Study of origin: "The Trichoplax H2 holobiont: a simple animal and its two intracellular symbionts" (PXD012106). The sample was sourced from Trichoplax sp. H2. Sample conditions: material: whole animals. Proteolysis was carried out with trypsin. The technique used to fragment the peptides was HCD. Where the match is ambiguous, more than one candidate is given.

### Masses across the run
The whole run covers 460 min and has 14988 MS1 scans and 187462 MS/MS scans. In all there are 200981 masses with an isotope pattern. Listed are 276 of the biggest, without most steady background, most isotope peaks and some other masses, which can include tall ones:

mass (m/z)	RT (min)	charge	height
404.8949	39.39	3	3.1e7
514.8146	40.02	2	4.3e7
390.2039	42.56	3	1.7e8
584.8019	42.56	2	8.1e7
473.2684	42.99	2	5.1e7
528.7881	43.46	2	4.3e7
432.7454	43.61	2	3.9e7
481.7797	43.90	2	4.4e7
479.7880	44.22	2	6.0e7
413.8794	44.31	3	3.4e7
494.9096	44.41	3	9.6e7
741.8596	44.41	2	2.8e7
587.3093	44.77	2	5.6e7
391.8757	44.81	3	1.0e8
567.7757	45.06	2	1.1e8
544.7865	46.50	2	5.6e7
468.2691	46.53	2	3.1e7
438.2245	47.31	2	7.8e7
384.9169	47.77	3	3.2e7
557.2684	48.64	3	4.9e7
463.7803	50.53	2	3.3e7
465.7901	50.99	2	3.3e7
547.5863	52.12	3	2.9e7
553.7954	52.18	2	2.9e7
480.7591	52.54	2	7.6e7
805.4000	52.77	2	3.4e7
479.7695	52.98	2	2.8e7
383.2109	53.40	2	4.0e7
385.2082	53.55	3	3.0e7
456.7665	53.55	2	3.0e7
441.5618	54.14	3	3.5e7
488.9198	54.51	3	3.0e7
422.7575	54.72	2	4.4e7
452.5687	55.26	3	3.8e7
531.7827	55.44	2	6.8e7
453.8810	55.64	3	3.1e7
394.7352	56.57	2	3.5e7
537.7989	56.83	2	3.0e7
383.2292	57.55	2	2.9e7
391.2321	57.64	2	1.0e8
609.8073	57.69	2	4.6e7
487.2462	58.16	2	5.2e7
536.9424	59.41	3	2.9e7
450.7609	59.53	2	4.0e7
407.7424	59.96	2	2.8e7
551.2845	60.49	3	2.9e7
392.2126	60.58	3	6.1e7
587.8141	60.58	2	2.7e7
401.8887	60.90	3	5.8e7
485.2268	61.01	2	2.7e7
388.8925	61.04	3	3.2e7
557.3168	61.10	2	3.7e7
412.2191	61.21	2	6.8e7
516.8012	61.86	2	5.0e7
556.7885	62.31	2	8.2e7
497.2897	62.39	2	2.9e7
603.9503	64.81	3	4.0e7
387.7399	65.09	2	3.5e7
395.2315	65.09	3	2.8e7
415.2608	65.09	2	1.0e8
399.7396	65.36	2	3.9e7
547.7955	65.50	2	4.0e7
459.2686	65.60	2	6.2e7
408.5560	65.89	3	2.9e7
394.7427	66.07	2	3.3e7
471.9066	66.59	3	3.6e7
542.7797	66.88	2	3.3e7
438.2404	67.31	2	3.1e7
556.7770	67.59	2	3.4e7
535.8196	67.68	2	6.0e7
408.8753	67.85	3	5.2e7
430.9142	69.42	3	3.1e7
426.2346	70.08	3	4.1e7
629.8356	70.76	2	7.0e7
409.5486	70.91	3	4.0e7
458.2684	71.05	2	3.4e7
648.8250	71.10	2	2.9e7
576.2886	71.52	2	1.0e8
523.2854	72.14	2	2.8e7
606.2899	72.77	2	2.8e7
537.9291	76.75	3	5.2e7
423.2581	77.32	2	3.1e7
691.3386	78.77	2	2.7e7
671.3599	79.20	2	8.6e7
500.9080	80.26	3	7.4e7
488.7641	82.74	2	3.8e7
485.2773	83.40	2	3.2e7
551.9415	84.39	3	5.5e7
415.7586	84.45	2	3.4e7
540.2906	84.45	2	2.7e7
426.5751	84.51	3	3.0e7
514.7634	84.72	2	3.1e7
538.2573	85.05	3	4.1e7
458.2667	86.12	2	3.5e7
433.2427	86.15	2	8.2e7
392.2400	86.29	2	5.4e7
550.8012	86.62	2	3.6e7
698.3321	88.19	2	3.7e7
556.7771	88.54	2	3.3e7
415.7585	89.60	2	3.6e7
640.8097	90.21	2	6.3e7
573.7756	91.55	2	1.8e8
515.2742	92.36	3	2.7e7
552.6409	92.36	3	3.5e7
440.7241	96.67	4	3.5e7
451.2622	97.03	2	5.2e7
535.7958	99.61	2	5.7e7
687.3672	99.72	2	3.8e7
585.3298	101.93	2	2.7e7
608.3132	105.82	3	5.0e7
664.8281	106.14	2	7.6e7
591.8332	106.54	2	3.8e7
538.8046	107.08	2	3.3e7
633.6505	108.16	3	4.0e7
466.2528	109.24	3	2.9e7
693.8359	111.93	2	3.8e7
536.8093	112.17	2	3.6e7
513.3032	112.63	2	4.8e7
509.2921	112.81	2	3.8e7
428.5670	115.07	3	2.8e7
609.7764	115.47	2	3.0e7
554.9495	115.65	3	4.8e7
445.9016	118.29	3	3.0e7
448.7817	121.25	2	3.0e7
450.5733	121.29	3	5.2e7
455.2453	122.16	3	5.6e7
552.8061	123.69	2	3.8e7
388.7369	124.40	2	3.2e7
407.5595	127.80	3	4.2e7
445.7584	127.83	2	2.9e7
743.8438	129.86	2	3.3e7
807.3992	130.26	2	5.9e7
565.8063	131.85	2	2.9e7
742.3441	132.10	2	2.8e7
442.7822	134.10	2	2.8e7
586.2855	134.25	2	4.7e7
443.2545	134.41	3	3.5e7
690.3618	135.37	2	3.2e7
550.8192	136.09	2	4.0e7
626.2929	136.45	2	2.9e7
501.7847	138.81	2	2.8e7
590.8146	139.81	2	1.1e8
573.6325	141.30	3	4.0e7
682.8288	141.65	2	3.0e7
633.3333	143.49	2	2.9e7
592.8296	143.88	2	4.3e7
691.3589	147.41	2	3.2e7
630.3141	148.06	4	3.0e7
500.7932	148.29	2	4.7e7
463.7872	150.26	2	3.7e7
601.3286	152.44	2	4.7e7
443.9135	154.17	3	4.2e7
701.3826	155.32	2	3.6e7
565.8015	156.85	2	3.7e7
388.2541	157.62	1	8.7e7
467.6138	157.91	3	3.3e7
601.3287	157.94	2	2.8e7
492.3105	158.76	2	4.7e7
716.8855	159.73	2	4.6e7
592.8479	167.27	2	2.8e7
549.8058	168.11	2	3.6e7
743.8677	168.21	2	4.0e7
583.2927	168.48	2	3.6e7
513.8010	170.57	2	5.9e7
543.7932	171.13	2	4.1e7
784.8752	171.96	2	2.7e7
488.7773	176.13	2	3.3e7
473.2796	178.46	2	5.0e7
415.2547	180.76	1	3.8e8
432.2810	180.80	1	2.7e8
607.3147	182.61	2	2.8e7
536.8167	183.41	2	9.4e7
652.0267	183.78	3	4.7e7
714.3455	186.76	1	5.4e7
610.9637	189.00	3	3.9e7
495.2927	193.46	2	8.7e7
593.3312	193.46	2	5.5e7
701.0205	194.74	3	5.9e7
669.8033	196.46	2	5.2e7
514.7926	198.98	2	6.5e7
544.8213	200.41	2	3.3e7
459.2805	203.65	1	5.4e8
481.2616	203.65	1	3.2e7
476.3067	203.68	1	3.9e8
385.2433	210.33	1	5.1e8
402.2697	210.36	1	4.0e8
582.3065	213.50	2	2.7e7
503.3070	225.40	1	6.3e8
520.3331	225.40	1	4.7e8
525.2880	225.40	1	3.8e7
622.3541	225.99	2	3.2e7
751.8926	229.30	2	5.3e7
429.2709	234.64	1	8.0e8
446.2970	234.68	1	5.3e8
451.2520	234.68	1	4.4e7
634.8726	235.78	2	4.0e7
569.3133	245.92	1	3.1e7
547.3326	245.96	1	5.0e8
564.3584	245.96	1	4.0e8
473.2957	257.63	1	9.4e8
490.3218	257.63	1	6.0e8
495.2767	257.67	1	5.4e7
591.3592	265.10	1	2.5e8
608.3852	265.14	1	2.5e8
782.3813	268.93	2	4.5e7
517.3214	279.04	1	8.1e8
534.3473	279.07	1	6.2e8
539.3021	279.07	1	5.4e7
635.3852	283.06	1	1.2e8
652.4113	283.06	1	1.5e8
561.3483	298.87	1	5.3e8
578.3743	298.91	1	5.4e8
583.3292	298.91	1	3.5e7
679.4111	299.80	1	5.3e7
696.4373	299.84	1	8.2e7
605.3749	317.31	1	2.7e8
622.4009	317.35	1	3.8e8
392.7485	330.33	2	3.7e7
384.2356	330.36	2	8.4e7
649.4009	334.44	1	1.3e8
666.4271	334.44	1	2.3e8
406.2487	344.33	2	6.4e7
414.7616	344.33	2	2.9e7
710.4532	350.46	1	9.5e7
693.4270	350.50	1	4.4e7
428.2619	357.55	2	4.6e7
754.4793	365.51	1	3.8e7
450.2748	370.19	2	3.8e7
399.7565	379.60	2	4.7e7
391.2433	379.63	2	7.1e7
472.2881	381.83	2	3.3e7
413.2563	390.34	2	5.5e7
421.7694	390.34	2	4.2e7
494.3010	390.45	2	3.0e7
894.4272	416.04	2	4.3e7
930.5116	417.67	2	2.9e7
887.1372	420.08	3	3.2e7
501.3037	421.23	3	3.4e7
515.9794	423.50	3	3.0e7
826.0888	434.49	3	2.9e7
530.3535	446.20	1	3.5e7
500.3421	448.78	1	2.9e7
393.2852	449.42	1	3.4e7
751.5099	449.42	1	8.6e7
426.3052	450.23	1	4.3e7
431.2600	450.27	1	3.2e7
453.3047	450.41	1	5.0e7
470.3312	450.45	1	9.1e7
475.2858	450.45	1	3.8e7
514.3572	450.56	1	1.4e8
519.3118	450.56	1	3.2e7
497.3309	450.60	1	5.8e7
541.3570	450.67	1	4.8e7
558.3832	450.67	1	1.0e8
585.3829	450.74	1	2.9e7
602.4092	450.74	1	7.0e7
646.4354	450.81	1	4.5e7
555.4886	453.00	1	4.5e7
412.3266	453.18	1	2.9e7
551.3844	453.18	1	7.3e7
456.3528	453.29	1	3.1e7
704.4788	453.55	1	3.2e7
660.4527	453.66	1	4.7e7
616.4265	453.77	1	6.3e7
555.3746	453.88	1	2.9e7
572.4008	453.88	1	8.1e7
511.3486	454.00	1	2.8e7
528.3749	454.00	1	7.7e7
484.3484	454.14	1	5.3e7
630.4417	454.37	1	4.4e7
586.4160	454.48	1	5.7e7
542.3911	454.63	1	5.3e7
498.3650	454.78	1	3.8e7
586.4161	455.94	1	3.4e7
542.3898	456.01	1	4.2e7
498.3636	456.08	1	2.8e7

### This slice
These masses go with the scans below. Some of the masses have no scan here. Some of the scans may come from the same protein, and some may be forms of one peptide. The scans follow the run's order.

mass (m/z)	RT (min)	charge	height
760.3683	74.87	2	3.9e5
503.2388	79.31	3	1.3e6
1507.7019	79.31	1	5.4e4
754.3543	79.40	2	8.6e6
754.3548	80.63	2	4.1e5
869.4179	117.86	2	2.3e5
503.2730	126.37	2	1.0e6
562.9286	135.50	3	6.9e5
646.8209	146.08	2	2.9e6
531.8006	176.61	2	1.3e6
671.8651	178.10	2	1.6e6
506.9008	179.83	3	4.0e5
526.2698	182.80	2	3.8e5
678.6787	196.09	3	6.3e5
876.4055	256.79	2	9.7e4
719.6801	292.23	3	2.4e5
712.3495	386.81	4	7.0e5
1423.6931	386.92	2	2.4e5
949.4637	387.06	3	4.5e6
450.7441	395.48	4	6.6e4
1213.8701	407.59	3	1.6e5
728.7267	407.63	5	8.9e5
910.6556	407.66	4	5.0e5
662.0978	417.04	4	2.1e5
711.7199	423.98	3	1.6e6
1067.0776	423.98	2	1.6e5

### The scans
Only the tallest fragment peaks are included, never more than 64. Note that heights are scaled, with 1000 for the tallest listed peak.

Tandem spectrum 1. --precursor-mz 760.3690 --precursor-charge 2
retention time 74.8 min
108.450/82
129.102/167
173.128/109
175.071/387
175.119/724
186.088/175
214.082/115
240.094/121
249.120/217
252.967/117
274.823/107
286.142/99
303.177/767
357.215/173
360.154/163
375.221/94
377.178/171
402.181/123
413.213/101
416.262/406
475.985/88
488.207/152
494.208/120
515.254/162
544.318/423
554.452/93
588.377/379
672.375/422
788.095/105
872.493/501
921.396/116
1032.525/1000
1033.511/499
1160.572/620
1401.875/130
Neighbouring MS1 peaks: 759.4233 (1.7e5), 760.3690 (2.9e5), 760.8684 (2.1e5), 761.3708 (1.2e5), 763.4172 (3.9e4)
Fragment matches: 1032.525 is y8; 303.177 is y2; 175.119 is y1; 1160.572 is y9; 872.493 is y7; 544.318 is y4; 672.375 is y5; 416.262 is y3; 175.071 is b2; 186.088 is int. GQ; 360.154 is b4; 488.207 is b5; 402.181 is int. QC[Carbamidomethyl]L; 214.082 is b3-H2O
Call: SSGQQC[Carbamidomethyl]LSQQLQR
Probability correct: 99%
From: Centromere/kinetochore protein zw10 homolog (TRIADDRAFT_51689, B3RKI1, Trichoplax adhaerens)

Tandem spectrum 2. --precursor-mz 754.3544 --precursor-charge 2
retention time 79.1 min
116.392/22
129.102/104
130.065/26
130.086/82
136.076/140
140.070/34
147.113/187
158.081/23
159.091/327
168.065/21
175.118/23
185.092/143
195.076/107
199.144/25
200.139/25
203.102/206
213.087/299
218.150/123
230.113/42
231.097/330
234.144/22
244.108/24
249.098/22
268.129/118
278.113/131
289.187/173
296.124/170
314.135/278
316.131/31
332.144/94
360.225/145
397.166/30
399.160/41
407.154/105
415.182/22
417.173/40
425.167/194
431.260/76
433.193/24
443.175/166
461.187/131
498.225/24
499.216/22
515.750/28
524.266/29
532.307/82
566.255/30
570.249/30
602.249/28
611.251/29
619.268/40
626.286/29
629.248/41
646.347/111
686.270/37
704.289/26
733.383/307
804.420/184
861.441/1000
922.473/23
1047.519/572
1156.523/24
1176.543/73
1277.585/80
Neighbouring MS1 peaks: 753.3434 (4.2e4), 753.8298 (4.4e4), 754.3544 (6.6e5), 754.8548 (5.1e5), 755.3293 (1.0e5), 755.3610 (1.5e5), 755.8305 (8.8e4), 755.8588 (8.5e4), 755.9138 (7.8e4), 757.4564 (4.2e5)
Fragment matches: 861.441 is y10; 1047.519 is y11; 231.097 is b2; 159.091 is imm W; 733.383 is y8; 213.087 is b2-H2O; 314.135 is b3-H2O; 203.102 is a2; 147.113 is y1; 804.420 is y9; 289.187 is y3; 443.175 is b4-H2O; 360.225 is y4; 461.187 is b4; 218.150 is y2; 646.347 is y7; 129.102 is y1-H2O; 332.144 is b3; 532.307 is y6; 130.086 is y1-NH3; 431.260 is y5; 417.173 is int. TEW; 316.131 is int. EW; 524.266 is y11++; 515.750 is y11-NH3++; 704.289 is b6; 200.139 is y2-H2O; 433.193 is a4; 244.108 is int. WG
Call: ETTEWGASNTAAAAK
Probability correct: 99%
From: Small ribosomal subunit protein uS2 (TRIADDRAFT_49917, B3RPX6, Trichoplax adhaerens)

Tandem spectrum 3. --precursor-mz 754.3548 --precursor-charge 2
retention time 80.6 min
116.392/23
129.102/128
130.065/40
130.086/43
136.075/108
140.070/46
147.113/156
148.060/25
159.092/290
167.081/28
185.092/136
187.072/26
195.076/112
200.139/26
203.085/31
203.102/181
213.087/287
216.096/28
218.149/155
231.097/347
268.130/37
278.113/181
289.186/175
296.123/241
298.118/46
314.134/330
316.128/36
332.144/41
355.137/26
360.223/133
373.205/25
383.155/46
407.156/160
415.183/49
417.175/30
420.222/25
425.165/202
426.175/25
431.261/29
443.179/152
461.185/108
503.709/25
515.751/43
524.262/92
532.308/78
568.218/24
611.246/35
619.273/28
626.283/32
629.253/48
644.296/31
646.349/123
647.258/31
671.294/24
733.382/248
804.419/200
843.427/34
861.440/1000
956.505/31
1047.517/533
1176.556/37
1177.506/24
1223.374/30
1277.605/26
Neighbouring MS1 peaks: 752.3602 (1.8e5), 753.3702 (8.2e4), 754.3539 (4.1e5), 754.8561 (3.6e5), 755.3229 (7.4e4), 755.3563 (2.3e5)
Same precursor as scan 2, but 2 min later. The peaks in common include scan 2's y5, y6, y7, y8, y9, y10, y11 and y11++.
Fragment matches: 861.440 is y10; 1047.517 is y11; 231.097 is b2; 314.134 is b3-H2O; 159.092 is imm W; 213.087 is b2-H2O; 733.382 is y8; 804.419 is y9; 203.102 is a2; 289.186 is y3; 147.113 is y1; 218.149 is y2; 443.179 is b4-H2O; 360.223 is y4; 129.102 is y1-H2O; 646.349 is y7; 461.185 is b4; 524.262 is y11++; 532.308 is y6; 629.253 is b5-H2O; 298.118 is int. EW-H2O; 130.086 is y1-NH3; 515.751 is y11-NH3++; 332.144 is b3; 1176.556 is y12; 316.128 is int. EW; 843.427 is y10-H2O; 647.258 is b5; 417.175 is int. TEW; 431.261 is y5; 619.273 is a5; 216.096 is int. NT; 200.139 is y2-H2O; 1277.605 is y13
Call: ETTEWGASNTAAAAK
Probability correct: 99%
From: Small ribosomal subunit protein uS2 (TRIADDRAFT_49917, B3RPX6, Trichoplax adhaerens)

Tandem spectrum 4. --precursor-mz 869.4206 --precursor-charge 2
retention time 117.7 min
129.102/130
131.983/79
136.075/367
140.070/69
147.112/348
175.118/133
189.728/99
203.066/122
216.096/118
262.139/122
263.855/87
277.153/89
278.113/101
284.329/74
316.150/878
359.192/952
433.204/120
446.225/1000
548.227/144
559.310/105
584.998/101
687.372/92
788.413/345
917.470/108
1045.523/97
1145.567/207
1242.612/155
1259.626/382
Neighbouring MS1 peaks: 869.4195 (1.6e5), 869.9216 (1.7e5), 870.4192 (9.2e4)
Fragment matches: 446.225 is y4; 359.192 is y3; 316.150 is b3; 1259.626 is y11; 136.075 is imm Y; 147.112 is y1; 788.413 is y7; 1145.567 is y10; 1242.612 is y11-NH3; 129.102 is y1-H2O; 203.066 is b2; 262.139 is y2; 216.096 is int. NT; 559.310 is y5; 278.113 is int. YN; 687.372 is y6; 277.153 is int. LY
Call: SDLYNTQQTQISPDK
Probability correct: 99%
From: Centromere/kinetochore protein zw10 homolog (TRIADDRAFT_51689, B3RKI1, Trichoplax adhaerens)

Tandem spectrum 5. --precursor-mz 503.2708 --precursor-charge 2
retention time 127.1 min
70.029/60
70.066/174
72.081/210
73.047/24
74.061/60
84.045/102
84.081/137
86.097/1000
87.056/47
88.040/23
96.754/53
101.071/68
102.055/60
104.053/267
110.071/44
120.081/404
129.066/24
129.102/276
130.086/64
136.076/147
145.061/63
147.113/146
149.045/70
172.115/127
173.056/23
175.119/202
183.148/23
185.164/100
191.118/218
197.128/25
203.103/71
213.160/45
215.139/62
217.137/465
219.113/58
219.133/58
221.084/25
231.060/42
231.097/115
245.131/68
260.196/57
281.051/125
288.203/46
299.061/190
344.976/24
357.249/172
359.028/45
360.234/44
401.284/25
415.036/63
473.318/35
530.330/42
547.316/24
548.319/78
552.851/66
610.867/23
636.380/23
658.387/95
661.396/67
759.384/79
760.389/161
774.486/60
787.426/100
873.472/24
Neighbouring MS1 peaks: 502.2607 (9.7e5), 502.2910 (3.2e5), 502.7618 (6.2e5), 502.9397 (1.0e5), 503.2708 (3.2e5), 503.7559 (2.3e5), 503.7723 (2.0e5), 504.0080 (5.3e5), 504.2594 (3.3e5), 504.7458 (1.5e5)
Fragment matches: 86.097 is imm L/I; 120.081 is imm F; 191.118 is a2; 175.119 is y1; 84.045 is imm E-H2O; 787.426 is y6; 658.387 is y5; 101.071 is imm Q; 102.055 is imm E; 219.113 is b2; 288.203 is y2; 530.330 is y4; 401.284 is y3
Call: AFEQEIIR
Probability correct: 90%
From: Anaphase-promoting complex subunit 4 WD40 domain-containing protein (TRIADDRAFT_50569, B3S216, Trichoplax adhaerens)

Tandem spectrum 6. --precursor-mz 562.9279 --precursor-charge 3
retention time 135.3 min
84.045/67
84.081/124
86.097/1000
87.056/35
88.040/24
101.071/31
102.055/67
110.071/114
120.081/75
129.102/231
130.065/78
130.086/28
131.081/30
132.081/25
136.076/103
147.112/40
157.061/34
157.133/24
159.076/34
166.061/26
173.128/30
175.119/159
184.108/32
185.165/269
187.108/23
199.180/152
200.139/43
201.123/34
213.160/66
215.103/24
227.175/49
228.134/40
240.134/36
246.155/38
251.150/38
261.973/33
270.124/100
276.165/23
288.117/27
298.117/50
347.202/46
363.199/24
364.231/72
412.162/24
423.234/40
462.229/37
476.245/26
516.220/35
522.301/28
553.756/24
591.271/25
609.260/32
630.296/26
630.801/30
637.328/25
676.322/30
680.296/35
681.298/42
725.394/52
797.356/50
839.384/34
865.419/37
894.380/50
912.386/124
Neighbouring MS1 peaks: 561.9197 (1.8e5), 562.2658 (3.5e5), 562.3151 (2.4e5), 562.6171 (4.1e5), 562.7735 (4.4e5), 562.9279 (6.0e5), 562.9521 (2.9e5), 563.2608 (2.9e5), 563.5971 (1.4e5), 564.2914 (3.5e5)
Fragment matches: 86.097 is imm L/I; 175.119 is y1; 110.071 is imm H; 364.231 is int. IIH; 84.045 is imm E-H2O; 102.055 is a1; 894.380 is y8; 298.117 is b2-H2O; 347.202 is y3; 516.220 is y9++; 87.056 is imm N; 476.245 is y4; 591.271 is y5; 412.162 is b3-H2O; 88.040 is imm D; 276.165 is y2
Call: EWNIIHSTDDEATR
Probability correct: 99%
From: Haloacid dehalogenase (TRIADDRAFT_21266, B3RME2, Trichoplax adhaerens)
Probable second peptide in the scan: IVDC[Carbamidomethyl]DVFTR [z=2] - 213.160 is b2; 423.234 is y3; 522.301 is y4; 637.328 is y5; 797.356 is y6; 912.386 is y7

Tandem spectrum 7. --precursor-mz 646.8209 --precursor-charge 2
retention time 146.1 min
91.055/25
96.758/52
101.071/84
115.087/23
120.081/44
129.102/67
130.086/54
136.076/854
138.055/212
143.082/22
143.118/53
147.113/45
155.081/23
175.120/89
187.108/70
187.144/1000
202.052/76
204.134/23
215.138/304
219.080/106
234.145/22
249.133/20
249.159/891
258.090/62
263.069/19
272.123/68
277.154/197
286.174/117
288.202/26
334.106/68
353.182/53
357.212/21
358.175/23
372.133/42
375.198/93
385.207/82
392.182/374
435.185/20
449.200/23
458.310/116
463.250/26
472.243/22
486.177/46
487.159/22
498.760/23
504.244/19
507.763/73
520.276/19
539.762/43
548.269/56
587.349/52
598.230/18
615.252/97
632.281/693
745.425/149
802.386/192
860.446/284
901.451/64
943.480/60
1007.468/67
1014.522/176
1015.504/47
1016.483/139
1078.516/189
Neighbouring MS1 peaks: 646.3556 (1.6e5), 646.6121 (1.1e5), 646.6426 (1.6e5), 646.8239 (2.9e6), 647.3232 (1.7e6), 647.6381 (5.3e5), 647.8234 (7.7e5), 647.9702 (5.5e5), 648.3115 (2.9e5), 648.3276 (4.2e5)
Fragment matches: 249.159 is a2; 136.076 is imm Y; 632.281 is y5; 392.182 is b3; 277.154 is b2; 802.386 is y7; 1016.483 is y9; 615.252 is y5-NH3; 375.198 is y3; 385.207 is int. IDVG; 272.123 is int. DVG; 129.102 is y1-H2O; 901.451 is y8; 258.090 is int. PC[Carbamidomethyl]; 548.269 is b5; 130.086 is y1-NH3; 486.177 is int. PC[Carbamidomethyl]NN; 147.113 is y1; 372.133 is int. PC[Carbamidomethyl]N; 358.175 is y3-NH3; 520.276 is a5
Call: YIDVGIPC[Carbamidomethyl]NNK
Probability correct: 99%
From: Small ribosomal subunit protein uS2 (TRIADDRAFT_49917, B3RPX6, Trichoplax adhaerens)

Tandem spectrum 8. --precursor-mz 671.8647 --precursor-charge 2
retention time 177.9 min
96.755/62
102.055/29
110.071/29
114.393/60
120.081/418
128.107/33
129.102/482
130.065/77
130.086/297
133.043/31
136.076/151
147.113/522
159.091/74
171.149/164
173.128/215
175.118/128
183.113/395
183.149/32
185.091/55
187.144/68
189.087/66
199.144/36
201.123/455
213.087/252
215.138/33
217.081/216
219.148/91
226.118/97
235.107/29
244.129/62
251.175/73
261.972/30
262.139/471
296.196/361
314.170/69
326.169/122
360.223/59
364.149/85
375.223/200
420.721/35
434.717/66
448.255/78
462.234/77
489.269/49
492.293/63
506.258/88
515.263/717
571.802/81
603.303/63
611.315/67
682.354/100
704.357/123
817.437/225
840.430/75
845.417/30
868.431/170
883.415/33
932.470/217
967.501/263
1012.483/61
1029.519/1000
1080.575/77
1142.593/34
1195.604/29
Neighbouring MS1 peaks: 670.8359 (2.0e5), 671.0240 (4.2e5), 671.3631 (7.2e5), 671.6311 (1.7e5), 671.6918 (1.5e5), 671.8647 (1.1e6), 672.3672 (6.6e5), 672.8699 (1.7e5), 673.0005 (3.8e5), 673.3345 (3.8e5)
Fragment matches: 1029.519 is y9; 515.263 is y9++; 147.113 is y1; 129.102 is y1-H2O; 201.123 is b2; 183.113 is b2-H2O; 296.196 is b3-H2O; 130.086 is y1-NH3; 213.087 is int. PD; 817.437 is y7; 932.470 is y8; 173.128 is a2; 704.357 is y6; 326.169 is int. IPD; 506.258 is y9-H2O++; 571.802 is y10++; 187.144 is int. TI-CO; 603.303 is y5; 1012.483 is y9-NH3; 360.223 is y3; 185.091 is int. PD-CO; 489.269 is y4; 1142.593 is y10; 215.138 is int. TI; 102.055 is imm E
Call: VTIPDLTNENVK
Probability correct: 99%
From: DNA-directed RNA polymerase II subunit RPB3 (TRIADDRAFT_24132, B3RV95, Trichoplax adhaerens)

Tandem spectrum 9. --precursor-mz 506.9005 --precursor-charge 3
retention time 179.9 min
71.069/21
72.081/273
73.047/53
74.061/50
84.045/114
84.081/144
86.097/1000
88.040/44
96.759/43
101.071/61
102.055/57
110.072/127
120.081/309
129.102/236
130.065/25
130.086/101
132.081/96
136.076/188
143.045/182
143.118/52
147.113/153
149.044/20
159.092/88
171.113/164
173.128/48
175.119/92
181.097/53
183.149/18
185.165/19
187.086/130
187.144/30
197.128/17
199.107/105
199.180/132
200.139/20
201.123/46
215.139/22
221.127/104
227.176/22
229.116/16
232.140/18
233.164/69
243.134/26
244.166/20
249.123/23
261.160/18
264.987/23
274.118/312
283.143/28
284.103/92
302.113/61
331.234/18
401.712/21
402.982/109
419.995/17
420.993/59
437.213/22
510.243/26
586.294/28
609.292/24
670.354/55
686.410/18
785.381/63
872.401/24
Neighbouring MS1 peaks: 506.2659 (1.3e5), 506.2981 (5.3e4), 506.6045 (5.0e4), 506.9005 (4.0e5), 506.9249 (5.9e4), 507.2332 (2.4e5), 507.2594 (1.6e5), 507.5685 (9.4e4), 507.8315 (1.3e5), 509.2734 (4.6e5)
Fragment matches: 86.097 is imm L/I; 274.118 is a2; 120.081 is imm F; 129.102 is y1-H2O; 171.113 is int. PT-CO; 147.113 is y1; 84.081 is imm K-NH3; 110.072 is imm H; 199.107 is int. PT; 221.127 is int. TF-CO; 130.086 is y1-NH3; 284.103 is b2-H2O; 159.092 is imm W; 785.381 is y7; 302.113 is b2; 670.354 is y6; 181.097 is int. PT-H2O; 74.061 is y1++; 88.040 is a1; 510.243 is y9++; 872.401 is y8; 609.292 is y11++; 249.123 is int. TF; 437.213 is int. HDAL; 331.234 is y3
Call: DWPTFSDSHDALK
Probability correct: 99%
From: Haloacid dehalogenase (TRIADDRAFT_21266, B3RME2, Trichoplax adhaerens)

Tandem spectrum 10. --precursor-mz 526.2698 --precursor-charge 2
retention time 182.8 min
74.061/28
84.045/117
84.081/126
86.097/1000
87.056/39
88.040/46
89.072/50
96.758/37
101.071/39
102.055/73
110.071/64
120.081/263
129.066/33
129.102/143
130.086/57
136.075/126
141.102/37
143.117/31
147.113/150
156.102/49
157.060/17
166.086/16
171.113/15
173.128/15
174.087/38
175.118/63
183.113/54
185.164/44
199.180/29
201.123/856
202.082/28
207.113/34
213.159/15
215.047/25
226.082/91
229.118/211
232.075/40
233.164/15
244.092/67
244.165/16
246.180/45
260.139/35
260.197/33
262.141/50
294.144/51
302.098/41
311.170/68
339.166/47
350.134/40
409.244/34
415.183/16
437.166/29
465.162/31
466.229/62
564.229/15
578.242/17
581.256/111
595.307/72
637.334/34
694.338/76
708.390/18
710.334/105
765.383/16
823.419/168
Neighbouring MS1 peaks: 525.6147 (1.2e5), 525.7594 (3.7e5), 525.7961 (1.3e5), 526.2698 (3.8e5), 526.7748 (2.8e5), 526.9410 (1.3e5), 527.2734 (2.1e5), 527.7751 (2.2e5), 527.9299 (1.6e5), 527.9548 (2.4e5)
Fragment matches: 86.097 is imm L/I; 201.123 is a2; 229.118 is b2; 823.419 is y7; 147.113 is y1; 129.102 is y1-H2O; 136.075 is imm Y; 84.081 is imm K-NH3; 710.334 is y6; 595.307 is y5; 130.086 is y1-NH3; 88.040 is a1; 246.180 is y2; 302.098 is int. DAD; 350.134 is int. ADY; 409.244 is y3; 465.162 is int. DADY; 415.183 is int. LDAD
Call: DILDADYVK
Probability correct: 99%
From: GCS light chain (TRIADDRAFT_63651, B3RP58, Trichoplax adhaerens)

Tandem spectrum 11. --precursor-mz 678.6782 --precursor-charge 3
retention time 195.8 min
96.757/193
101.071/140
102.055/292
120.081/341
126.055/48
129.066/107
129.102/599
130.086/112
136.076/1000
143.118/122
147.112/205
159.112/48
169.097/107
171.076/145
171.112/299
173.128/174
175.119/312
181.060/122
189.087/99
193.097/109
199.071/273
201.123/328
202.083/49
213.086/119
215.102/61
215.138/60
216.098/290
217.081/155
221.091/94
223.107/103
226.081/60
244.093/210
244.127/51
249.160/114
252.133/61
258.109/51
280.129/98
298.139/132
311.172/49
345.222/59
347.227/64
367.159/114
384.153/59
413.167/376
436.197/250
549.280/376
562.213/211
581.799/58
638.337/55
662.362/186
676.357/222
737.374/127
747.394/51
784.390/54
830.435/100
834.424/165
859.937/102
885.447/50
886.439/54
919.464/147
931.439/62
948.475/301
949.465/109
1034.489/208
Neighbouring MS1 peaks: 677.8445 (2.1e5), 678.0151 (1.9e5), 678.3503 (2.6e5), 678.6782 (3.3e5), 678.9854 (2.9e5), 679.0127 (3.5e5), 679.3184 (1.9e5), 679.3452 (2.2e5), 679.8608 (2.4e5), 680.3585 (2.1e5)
Fragment matches: 413.167 is b4-H2O; 549.280 is y4; 175.119 is y1; 102.055 is a1; 199.071 is b2-H2O; 436.197 is y3; 1034.489 is y8; 662.362 is y5; 217.081 is b2; 919.464 is y7; 101.071 is imm Q; 298.139 is b3-H2O; 737.374 is y12-NH3++; 859.937 is y14++; 189.087 is a2; 581.799 is y9++; 638.337 is y10++
Call: ESVDIQSLKDQEILTC[Carbamidomethyl]R
Probability correct: 99%
From: GCS light chain (TRIADDRAFT_63651, B3RP58, Trichoplax adhaerens)

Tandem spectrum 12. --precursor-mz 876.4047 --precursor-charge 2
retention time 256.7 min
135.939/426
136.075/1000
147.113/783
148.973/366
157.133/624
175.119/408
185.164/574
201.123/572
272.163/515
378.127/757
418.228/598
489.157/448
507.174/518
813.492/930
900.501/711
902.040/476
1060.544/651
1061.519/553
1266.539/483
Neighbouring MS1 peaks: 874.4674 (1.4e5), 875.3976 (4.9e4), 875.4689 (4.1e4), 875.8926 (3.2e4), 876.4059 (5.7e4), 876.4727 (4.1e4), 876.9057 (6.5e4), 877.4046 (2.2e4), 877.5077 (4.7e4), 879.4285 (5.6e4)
Fragment matches: none made
Call: not identified

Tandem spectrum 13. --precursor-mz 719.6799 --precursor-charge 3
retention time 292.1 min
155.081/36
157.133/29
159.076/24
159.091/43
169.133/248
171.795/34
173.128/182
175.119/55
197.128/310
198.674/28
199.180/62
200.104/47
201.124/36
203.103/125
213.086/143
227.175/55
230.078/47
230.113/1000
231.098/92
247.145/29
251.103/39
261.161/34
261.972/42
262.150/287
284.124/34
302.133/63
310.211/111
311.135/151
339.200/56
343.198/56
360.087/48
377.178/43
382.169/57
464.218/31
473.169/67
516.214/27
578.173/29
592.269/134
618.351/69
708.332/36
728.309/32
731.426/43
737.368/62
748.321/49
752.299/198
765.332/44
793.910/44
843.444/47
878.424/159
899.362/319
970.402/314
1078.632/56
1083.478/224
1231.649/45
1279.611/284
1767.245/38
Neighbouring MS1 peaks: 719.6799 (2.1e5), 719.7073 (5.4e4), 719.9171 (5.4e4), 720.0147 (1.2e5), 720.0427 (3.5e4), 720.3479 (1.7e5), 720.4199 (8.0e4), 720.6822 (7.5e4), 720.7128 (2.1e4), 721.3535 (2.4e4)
Fragment matches: 899.362 is y7; 970.402 is y8; 197.128 is int. PV; 262.150 is y2; 1279.611 is y11; 169.133 is int. PV-CO; 1083.478 is y9; 752.299 is y6; 878.424 is b8; 213.086 is b2-H2O; 592.269 is y5; 203.103 is a2; 310.211 is int. IPV; 231.098 is b2; 302.133 is b3; 175.119 is y1; 748.321 is b7-NH3; 765.332 is b7; 377.178 is y3; 251.103 is int. SY; 284.124 is b3-H2O; 159.076 is int. AS
Call: TEASYVNIPVIAFC[Carbamidomethyl]NTDSR
Probability correct: 99%
From: Small ribosomal subunit protein uS2 (TRIADDRAFT_49917, B3RPX6, Trichoplax adhaerens)

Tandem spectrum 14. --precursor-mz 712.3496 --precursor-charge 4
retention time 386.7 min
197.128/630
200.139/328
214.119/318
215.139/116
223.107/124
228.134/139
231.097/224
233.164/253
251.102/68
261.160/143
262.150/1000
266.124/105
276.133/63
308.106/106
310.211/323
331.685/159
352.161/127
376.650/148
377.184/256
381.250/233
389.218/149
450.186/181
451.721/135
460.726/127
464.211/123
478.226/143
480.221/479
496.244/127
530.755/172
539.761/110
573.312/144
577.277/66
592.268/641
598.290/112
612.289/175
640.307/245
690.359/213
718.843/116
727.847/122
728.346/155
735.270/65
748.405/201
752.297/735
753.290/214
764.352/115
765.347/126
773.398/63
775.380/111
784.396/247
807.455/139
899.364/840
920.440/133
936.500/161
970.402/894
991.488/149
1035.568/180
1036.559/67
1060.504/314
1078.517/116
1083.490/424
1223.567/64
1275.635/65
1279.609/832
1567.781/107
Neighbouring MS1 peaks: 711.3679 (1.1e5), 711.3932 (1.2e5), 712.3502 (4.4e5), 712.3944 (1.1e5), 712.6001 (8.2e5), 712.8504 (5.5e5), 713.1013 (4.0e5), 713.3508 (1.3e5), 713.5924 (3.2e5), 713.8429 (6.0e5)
Against scan 13, the neutral mass is about 689.35 Da heavier. Shared peaks include that scan's y2, y5, y6, y7, y8, y9 and y11. Moved by the same mass: that scan's b2 to 920.440 (b8 here), b3 to 991.488 (b9 here), b8 to 1567.781 (b14 here).
Fragment matches: 262.150 is y2; 970.402 is y8; 899.364 is y7; 1279.609 is y11; 752.297 is y6; 592.268 is y5; 197.128 is int. PV; 480.221 is b4; 1083.490 is y9; 200.139 is int. NI-CO; 310.211 is int. IPV; 214.119 is int. VN; 1060.504 is b10-H2O; 377.184 is int. YVN; 784.396 is b14++; 640.307 is y11++; 381.250 is int. PVIA; 231.097 is int. TE; 690.359 is b6; 450.186 is y7++; 612.289 is b11-H2O++; 530.755 is b10-H2O++; 728.346 is b13++ M+1; 991.488 is b9; 376.650 is y6++; 478.226 is y4; 228.134 is int. NI; 451.721 is b8-H2O++; 920.440 is b8; 496.244 is b9++; 460.726 is b8++; 352.161 is b3; 223.107 is int. SY-CO; 464.211 is int. SYVN; 727.847 is b13++; 215.139 is int. IT; 718.843 is b13-H2O++; 1078.517 is b10; 775.380 is b14-H2O++; 539.761 is b10++; 1567.781 is b14; 308.106 is int. FC[Carbamidomethyl]; 266.124 is int. HQ; 251.102 is int. SY; 577.277 is b5; 735.270 is y6-NH3; 1223.567 is b11-H2O; 773.398 is b7-H2O
Call: VDHQPITEASYVNIPVIAFC[Carbamidomethyl]NTDSR
Probability correct: 99%
From: Small ribosomal subunit protein uS2 (TRIADDRAFT_49917, B3RPX6, Trichoplax adhaerens)

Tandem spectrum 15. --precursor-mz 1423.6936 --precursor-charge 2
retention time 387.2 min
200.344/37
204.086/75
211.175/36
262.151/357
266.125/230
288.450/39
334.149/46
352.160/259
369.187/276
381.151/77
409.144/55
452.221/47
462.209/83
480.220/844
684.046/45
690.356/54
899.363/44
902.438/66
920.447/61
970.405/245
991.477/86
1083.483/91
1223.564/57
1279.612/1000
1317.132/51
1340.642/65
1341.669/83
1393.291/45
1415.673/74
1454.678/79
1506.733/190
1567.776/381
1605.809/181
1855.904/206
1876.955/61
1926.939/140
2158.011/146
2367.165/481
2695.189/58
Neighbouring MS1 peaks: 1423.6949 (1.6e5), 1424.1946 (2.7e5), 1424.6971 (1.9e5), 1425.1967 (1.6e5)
The same neutral mass as scan 14, in a different charge state. Shared peaks include that scan's b8, b9, b14, y2, y7, y8, y9 and y11.
Fragment matches: 1279.612 is y11; 480.220 is b4; 2367.165 is y21; 1567.776 is b14; 262.151 is y2; 352.160 is b3; 970.405 is y8; 266.125 is int. HQ; 1855.904 is y16; 1506.733 is y13; 1605.809 is y14; 1926.939 is y17; 1083.483 is y9; 991.477 is b9; 462.209 is b4-H2O; 1454.678 is b13; 381.151 is int. DHQ; 902.438 is b8-H2O; 1340.642 is b12; 920.447 is b8; 1876.955 is b17; 1223.564 is b11-H2O; 690.356 is b6; 334.149 is b3-H2O; 899.363 is y7
Call: VDHQPITEASYVNIPVIAFC[Carbamidomethyl]NTDSR
Probability correct: 99%
From: Small ribosomal subunit protein uS2 (TRIADDRAFT_49917, B3RPX6, Trichoplax adhaerens)

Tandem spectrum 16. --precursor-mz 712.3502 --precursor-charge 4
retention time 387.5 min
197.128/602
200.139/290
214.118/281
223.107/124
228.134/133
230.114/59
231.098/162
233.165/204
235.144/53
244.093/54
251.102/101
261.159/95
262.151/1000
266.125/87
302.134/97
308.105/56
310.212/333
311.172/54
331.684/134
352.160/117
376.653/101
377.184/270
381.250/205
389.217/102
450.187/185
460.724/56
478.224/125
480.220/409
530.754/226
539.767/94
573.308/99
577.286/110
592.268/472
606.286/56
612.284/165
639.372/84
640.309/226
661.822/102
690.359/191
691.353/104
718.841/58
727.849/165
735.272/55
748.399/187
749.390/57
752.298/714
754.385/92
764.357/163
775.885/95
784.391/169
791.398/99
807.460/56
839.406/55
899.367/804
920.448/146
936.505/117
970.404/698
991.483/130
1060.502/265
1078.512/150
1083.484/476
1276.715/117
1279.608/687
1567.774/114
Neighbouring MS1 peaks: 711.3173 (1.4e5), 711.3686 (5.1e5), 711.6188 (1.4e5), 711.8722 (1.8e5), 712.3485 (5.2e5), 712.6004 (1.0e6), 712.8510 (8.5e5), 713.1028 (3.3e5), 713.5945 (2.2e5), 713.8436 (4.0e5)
Same neutral mass as scan 15, at another charge and at about the same time. Recurring here: scan 15's b8, b9, b14, y2, y7, y8, y9 and y11.
Fragment matches: 262.151 is y2; 899.367 is y7; 752.298 is y6; 970.404 is y8; 1279.608 is y11; 197.128 is int. PV; 1083.484 is y9; 592.268 is y5; 480.220 is b4; 310.212 is int. IPV; 200.139 is int. NI-CO; 214.118 is int. VN; 377.184 is int. YVN; 1060.502 is b10-H2O; 530.754 is b10-H2O++; 640.309 is y11++; 381.250 is int. PVIA; 690.359 is b6; 450.187 is y7++; 784.391 is b14++; 612.284 is b11-H2O++; 727.849 is b13++; 231.098 is int. TE; 1078.512 is b10; 920.448 is b8; 228.134 is int. NI; 991.483 is b9; 478.224 is y4; 223.107 is int. SY-CO; 352.160 is b3; 1567.774 is b14; 661.822 is b12-H2O++; 251.102 is int. SY; 376.653 is y6++; 791.398 is b7; 302.134 is int. TEA; 775.885 is b14-NH3++; 539.767 is b10++; 266.125 is int. HQ; 718.841 is b13-H2O++; 460.724 is b8++; 308.105 is int. FC[Carbamidomethyl]; 735.272 is y6-NH3
Call: VDHQPITEASYVNIPVIAFC[Carbamidomethyl]NTDSR
Probability correct: 99%
From: Small ribosomal subunit protein uS2 (TRIADDRAFT_49917, B3RPX6, Trichoplax adhaerens)

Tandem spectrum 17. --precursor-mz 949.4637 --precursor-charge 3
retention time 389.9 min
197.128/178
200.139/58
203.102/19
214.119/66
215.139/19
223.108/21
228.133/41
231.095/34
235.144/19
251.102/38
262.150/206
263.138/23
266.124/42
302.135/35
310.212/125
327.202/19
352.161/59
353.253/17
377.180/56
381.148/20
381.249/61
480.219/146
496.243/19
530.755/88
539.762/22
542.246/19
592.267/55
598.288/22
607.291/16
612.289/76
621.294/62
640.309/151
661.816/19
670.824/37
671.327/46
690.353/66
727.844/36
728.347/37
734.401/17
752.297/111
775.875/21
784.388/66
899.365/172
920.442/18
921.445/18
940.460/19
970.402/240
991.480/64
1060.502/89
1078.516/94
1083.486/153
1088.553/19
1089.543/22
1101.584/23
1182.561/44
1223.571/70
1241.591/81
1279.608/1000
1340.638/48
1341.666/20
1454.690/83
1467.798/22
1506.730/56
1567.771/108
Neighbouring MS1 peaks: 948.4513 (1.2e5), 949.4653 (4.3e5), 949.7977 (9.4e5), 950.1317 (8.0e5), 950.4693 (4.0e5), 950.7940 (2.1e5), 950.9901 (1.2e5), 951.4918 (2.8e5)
The same neutral mass as scan 14, at another charge, but 3 min later. Shared peaks include that scan's y2, y5, y6, y7, y8, y9, y11 and y11++.
Fragment matches: 1279.608 is y11; 970.402 is y8; 262.150 is y2; 197.128 is int. PV; 899.365 is y7; 1083.486 is y9; 640.309 is y11++; 480.219 is b4; 310.212 is int. IPV; 752.297 is y6; 1567.771 is b14; 1078.516 is b10; 1060.502 is b10-H2O; 530.755 is b10-H2O++; 1454.690 is b13; 1241.591 is b11; 612.289 is b11-H2O++; 1223.571 is b11-H2O; 690.353 is b6; 214.119 is int. VN; 784.388 is b14++; 991.480 is b9; 621.294 is b11++; 381.249 is int. PVIA; 352.161 is b3; 200.139 is int. NI-CO; 377.180 is y3; 1506.730 is y13; 592.267 is y5; 1340.638 is b12; 671.327 is b12++ M+1; 1182.561 is y10; 266.124 is int. HQ; 228.133 is int. NI; 251.102 is int. SY; 670.824 is b12++; 728.347 is b13++ M+1; 727.844 is b13++; 302.135 is int. TEA; 231.095 is int. TE; 263.138 is int. YV; 539.762 is b10++; 775.875 is b14-NH3++; 223.108 is int. SY-CO; 381.148 is int. DHQ; 203.102 is int. TE-CO; 235.144 is int. YV-CO; 661.816 is b12-H2O++; 496.243 is b9++; 327.202 is int. VNI; 215.139 is int. IT; 542.246 is y9++; 921.445 is b8 M+1; 920.442 is b8
Call: VDHQPITEASYVNIPVIAFC[Carbamidomethyl]NTDSR
Probability correct: 99%
From: Small ribosomal subunit protein uS2 (TRIADDRAFT_49917, B3RPX6, Trichoplax adhaerens)

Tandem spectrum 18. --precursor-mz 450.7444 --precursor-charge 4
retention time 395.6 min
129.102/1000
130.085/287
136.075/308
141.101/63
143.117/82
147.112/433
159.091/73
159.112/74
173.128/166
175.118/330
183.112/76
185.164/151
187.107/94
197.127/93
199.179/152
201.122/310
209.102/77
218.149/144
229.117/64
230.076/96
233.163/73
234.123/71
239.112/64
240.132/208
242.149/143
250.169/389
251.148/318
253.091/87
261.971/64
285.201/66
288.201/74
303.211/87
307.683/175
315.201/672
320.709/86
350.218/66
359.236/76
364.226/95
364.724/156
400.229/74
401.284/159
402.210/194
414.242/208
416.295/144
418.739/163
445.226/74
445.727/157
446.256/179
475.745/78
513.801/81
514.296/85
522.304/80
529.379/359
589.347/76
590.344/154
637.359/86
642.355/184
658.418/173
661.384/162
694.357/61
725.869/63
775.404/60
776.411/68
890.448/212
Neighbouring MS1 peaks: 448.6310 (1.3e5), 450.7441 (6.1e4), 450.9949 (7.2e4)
Fragment matches: 129.102 is y1-H2O; 315.201 is y3; 147.112 is y1; 201.122 is y2-NH3; 130.085 is y1-NH3; 402.210 is y7++; 185.164 is a2; 218.149 is y2; 522.304 is b5; 475.745 is y8++; 350.218 is b3; 725.869 is y13++
Call: VLHTAQSLFHDHVPAK
Probability correct: 90%
From: Haloacid dehalogenase (TRIADDRAFT_21266, B3RME2, Trichoplax adhaerens)

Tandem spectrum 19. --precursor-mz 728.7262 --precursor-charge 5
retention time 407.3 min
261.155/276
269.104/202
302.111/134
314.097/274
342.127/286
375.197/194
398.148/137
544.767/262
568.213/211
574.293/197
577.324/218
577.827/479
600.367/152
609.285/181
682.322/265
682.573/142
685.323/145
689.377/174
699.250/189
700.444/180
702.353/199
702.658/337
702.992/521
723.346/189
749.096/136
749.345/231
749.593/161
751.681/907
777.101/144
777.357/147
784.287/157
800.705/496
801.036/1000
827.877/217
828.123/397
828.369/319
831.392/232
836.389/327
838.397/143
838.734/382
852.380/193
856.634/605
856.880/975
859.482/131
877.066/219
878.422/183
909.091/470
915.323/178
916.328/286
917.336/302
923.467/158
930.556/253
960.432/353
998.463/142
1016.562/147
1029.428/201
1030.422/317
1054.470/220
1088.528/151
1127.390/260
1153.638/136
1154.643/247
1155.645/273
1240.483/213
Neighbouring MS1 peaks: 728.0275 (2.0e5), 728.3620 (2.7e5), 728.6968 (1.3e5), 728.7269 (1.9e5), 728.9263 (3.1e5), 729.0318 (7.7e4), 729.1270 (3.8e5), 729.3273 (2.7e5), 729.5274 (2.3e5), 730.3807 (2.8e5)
Fragment matches: 801.036 is y19+++ M+1; 751.681 is y18+++; 702.992 is y17+++ M+1; 800.705 is y19+++; 909.091 is y22+++; 838.734 is y20+++ M+1; 960.432 is y8; 702.658 is y17+++; 836.389 is y14++; 342.127 is int. DPE; 261.155 is y2; 314.097 is b3-H2O; 544.767 is y9++; 831.392 is y7; 827.877 is y14-NH3++; 1240.483 is b10; 568.213 is int. DWEH; 702.353 is y6; 574.293 is y5; 375.197 is y3; 723.346 is y12++; 609.285 is y10++; 915.323 is b7; 784.287 is b6; 1088.528 is y9; 685.323 is y6-NH3; 838.397 is y20+++; 998.463 is y24+++; 398.148 is int. EHM
Call: DTDWEHMPDLFFYRDPEEVEKEEQAQNNK
Probability correct: 99%
From: Small ribosomal subunit protein uS2 (TRIADDRAFT_49917, B3RPX6, Trichoplax adhaerens)

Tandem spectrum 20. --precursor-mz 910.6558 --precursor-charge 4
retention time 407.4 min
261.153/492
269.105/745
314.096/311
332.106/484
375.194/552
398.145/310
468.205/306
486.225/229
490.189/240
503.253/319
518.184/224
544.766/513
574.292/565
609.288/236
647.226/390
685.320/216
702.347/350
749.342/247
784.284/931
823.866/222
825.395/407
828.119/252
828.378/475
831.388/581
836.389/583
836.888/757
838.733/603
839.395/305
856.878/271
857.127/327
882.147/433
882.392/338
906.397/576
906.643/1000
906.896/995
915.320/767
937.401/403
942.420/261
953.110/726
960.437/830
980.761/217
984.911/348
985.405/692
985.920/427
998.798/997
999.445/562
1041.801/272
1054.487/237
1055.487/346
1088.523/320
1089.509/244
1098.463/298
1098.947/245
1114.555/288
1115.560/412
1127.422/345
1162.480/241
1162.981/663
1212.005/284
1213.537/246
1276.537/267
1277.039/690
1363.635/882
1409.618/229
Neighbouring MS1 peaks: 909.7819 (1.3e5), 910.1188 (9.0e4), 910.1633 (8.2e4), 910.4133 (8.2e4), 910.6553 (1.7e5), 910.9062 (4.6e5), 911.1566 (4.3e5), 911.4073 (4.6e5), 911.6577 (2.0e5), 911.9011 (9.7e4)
Same neutral mass as scan 19, at another charge and at about the same time. The peaks in common include that scan's y5, y6, y7, y8, y9, y9++, y10++ and y14++.
Fragment matches: 906.643 is precursor-NH3++++ M+1; 906.896 is precursor-NH3++++ M+2; 784.284 is b6; 960.437 is y8; 915.320 is b7; 836.888 is y14++ M+1; 985.405 is b15++ M+1; 1277.039 is b20++ M+1; 836.389 is y14++; 831.388 is y7; 906.397 is precursor-NH3++++; 574.292 is y5; 375.194 is y3; 544.766 is y9++; 261.153 is y2; 332.106 is b3; 647.226 is b5; 702.347 is y6; 984.911 is b15++; 1088.523 is y9; 503.253 is y4; 314.096 is b3-H2O; 398.145 is int. EHM; 1212.005 is b19++; 1276.537 is b20++; 942.420 is y8-H2O; 1162.480 is b18++; 490.189 is a4; 609.288 is y10++; 486.225 is y4-NH3; 518.184 is b4; 685.320 is y6-NH3
Call: DTDWEHMPDLFFYRDPEEVEKEEQAQNNK
Probability correct: 99%
From: Small ribosomal subunit protein uS2 (TRIADDRAFT_49917, B3RPX6, Trichoplax adhaerens)

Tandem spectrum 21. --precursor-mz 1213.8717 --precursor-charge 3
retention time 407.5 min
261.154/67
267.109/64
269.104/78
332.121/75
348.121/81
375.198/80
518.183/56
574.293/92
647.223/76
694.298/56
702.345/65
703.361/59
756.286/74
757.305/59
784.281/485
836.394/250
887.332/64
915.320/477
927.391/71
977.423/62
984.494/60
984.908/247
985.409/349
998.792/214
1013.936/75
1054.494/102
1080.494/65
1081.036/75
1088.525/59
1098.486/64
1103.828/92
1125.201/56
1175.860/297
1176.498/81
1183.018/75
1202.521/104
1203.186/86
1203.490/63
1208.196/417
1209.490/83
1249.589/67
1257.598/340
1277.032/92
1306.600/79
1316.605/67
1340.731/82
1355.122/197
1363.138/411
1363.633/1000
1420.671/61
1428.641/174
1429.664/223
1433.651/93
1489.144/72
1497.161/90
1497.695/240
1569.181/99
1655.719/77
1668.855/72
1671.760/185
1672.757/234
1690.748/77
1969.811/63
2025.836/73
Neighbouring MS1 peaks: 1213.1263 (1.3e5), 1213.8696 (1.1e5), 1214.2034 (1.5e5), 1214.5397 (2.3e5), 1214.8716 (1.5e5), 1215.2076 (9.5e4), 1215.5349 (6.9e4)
Same neutral mass as scan 20, in a different charge state and at about the same time. Shared peaks include that scan's b7, b15++, y2, y3, y5, y6, y9 and y14++.
Fragment matches: 1363.633 is y22++ M+1; 784.281 is b6; 915.320 is b7; 1208.196 is precursor-NH3+++; 1363.138 is y22++; 985.409 is b15++ M+1; 836.394 is y14++; 984.908 is b15++; 1672.757 is y14 M+1; 1671.760 is y14; 1428.641 is y23++; 1569.181 is b25++; 574.293 is y5; 1497.161 is y24++; 375.198 is y3; 647.223 is b5; 756.286 is a6; 927.391 is b14++; 261.154 is y2; 702.345 is y6; 887.332 is a7; 1203.490 is b19-NH3++; 1088.525 is y9; 694.298 is b11++; 518.183 is b4
Call: DTDWEHMPDLFFYRDPEEVEKEEQAQNNK
Probability correct: 90%
From: Small ribosomal subunit protein uS2 (TRIADDRAFT_49917, B3RPX6, Trichoplax adhaerens)

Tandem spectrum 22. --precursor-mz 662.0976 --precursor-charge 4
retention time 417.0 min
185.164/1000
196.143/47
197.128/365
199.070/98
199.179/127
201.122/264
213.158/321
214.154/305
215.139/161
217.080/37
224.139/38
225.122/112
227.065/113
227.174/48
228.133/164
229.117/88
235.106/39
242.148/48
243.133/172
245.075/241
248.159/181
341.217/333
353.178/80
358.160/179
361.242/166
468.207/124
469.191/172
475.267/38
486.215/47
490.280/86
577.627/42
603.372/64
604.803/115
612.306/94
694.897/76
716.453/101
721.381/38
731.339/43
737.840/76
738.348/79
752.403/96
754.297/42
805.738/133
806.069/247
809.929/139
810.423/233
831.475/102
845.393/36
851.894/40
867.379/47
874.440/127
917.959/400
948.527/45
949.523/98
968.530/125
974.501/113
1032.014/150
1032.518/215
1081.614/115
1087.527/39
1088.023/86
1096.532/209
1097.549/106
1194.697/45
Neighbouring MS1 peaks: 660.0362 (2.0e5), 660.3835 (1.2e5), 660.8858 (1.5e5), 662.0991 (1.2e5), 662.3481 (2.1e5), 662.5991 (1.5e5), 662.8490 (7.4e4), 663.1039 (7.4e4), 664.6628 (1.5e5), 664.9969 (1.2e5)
Fragment matches: 185.164 is a2; 917.959 is y16++; 197.128 is int. LT-H2O; 341.217 is b3; 213.158 is b2; 214.154 is int. QI-CO; 201.122 is int. IS; 245.075 is int. ED; 810.423 is y14++ M+1; 1032.518 is y18++ M+1; 1096.532 is y19++; 248.159 is y2; 358.160 is int. IED; 243.133 is int. IE; 361.242 is y3; 228.133 is int. VQ; 215.139 is int. LT; 1032.014 is y18++; 809.929 is y14++; 874.440 is y15++; 199.179 is int. LI-CO; 968.530 is y8; 1081.614 is y9; 227.065 is int. ED-H2O; 974.501 is y17++; 225.122 is int. IE-H2O; 831.475 is y7; 716.453 is y6; 199.070 is int. SE-H2O; 752.403 is y13++; 612.306 is y16+++; 229.117 is int. DI; 490.280 is y4; 1088.023 is y19-NH3++; 694.897 is y12++; 603.372 is y5; 227.174 is int. LI; 242.148 is int. QI; 486.215 is int. QIED; 1194.697 is y10; 1087.527 is y19-H2O++; 217.080 is int. SE
Call: IVQIEDISEDDGHLIHDLLELTK
Probability correct: 99%
From: Centromere/kinetochore protein zw10 homolog (TRIADDRAFT_51689, B3RKI1, Trichoplax adhaerens)

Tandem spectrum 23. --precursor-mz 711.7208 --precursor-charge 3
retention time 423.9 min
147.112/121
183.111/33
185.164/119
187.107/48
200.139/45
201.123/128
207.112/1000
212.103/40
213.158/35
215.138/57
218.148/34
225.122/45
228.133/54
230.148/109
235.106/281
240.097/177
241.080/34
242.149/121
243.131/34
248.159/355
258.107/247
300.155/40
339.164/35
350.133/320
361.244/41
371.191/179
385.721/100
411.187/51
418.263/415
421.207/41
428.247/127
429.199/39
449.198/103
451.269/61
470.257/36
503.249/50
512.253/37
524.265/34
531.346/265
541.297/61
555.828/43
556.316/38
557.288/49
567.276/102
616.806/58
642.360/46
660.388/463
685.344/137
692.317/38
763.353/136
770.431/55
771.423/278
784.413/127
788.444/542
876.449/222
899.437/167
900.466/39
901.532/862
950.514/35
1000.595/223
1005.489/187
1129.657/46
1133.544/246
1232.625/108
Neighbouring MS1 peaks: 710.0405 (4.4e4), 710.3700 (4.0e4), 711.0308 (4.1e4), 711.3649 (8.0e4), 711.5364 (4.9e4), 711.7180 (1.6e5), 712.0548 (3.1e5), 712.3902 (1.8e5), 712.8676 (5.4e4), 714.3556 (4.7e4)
Fragment matches: 207.112 is a2; 901.532 is y8; 788.444 is y7; 660.388 is y6; 418.263 is y4; 248.159 is y2; 350.133 is b3; 235.106 is b2; 771.423 is y7-NH3; 531.346 is y5; 258.107 is int. EQ; 1133.544 is b10; 1000.595 is y9; 876.449 is b8; 1005.489 is b9; 371.191 is int. LEQ; 240.097 is int. EQ-H2O; 763.353 is b7; 201.123 is y4-NH3++; 428.247 is int. KDAL; 147.112 is y1; 242.149 is int. IQ; 185.164 is int. VI-CO; 230.148 is y2-H2O; 1232.625 is b11; 449.198 is b4; 567.276 is b10++; 385.721 is y7-H2O++; 451.269 is y8++; 616.806 is b11++; 215.138 is int. IT; 770.431 is y7-H2O; 228.133 is int. QV; 503.249 is b9++; 200.139 is int. QV-CO; 225.122 is int. LE-H2O; 555.828 is y10-H2O++; 361.244 is y3; 421.207 is a4; 300.155 is int. DAL; 556.316 is y10-NH3++; 692.317 is b6; 470.257 is int. LEQV; 213.158 is int. VI; 243.131 is int. LE
Call: SFDVKDALEQVIQELGITK
Probability correct: 99%
From: GCS light chain (TRIADDRAFT_63651, B3RP58, Trichoplax adhaerens)

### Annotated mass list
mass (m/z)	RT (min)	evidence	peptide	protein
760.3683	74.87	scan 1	SSGQQC[Carbamidomethyl]LSQQLQR	Centromere/kinetochore protein zw10 homolog (B3RKI1)
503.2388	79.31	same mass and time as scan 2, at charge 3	ETTEWGASNTAAAAK	TRIADDRAFT_49917
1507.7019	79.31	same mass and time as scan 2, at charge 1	ETTEWGASNTAAAAK	TRIADDRAFT_49917
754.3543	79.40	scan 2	ETTEWGASNTAAAAK	TRIADDRAFT_49917
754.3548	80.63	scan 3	ETTEWGASNTAAAAK	TRIADDRAFT_49917
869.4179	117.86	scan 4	SDLYNTQQTQISPDK	Centromere/kinetochore protein zw10 homolog (B3RKI1)
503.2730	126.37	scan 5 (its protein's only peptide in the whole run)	AFEQEIIR	Anaphase-promoting complex subunit 4 WD40 domain-containing protein (B3S216) (rests on one peptide)
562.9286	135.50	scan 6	EWNIIHSTDDEATR	Haloacid dehalogenase (B3RME2)
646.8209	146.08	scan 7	YIDVGIPC[Carbamidomethyl]NNK	TRIADDRAFT_49917
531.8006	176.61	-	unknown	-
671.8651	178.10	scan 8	VTIPDLTNENVK	DNA-directed RNA polymerase II subunit RPB3 (B3RV95)
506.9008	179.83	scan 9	DWPTFSDSHDALK	Haloacid dehalogenase (B3RME2)
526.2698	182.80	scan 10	DILDADYVK	GCS light chain (B3RP58)
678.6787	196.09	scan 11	ESVDIQSLKDQEILTC[Carbamidomethyl]R	GCS light chain (B3RP58)
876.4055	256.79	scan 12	unknown	-
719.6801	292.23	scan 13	TEASYVNIPVIAFC[Carbamidomethyl]NTDSR	TRIADDRAFT_49917
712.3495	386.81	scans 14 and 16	VDHQPITEASYVNIPVIAFC[Carbamidomethyl]NTDSR	TRIADDRAFT_49917
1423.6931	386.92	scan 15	VDHQPITEASYVNIPVIAFC[Carbamidomethyl]NTDSR	TRIADDRAFT_49917
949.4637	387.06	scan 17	VDHQPITEASYVNIPVIAFC[Carbamidomethyl]NTDSR	TRIADDRAFT_49917
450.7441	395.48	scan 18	VLHTAQSLFHDHVPAK	Haloacid dehalogenase (B3RME2)
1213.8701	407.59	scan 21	DTDWEHMPDLFFYRDPEEVEKEEQAQNNK	TRIADDRAFT_49917
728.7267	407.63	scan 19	DTDWEHMPDLFFYRDPEEVEKEEQAQNNK	TRIADDRAFT_49917
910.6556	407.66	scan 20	DTDWEHMPDLFFYRDPEEVEKEEQAQNNK	TRIADDRAFT_49917
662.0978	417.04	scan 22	IVQIEDISEDDGHLIHDLLELTK	Centromere/kinetochore protein zw10 homolog (B3RKI1)
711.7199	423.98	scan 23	SFDVKDALEQVIQELGITK	GCS light chain (B3RP58)
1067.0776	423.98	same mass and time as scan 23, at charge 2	SFDVKDALEQVIQELGITK	GCS light chain (B3RP58)

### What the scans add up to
- Scans 1, 4 and 22: 3 peptides of Centromere/kinetochore protein zw10 homolog (TRIADDRAFT_51689, B3RKI1, Trichoplax adhaerens). These scans cover residues 381-395, 543-555 and 628-650 of its 740 residues.
- Scans 2, 3, 7, 13, 14, 15, 16, 17, 19, 20 and 21: 5 peptides of Small ribosomal subunit protein uS2 (TRIADDRAFT_49917, B3RPX6, Trichoplax adhaerens). These scans cover residues 129-153, 156-166, 192-220 and 251-265 of its 286 residues.
- Scans 6, 9 and 18: 3 peptides of Haloacid dehalogenase (TRIADDRAFT_21266, B3RME2, Trichoplax adhaerens). These scans cover residues 78-91, 98-110 and 176-191 of its 239 residues.
- Scans 10, 11 and 23: 3 peptides of GCS light chain (TRIADDRAFT_63651, B3RP58, Trichoplax adhaerens). These scans cover residues 47-63, 92-110 and 205-213 of its 259 residues.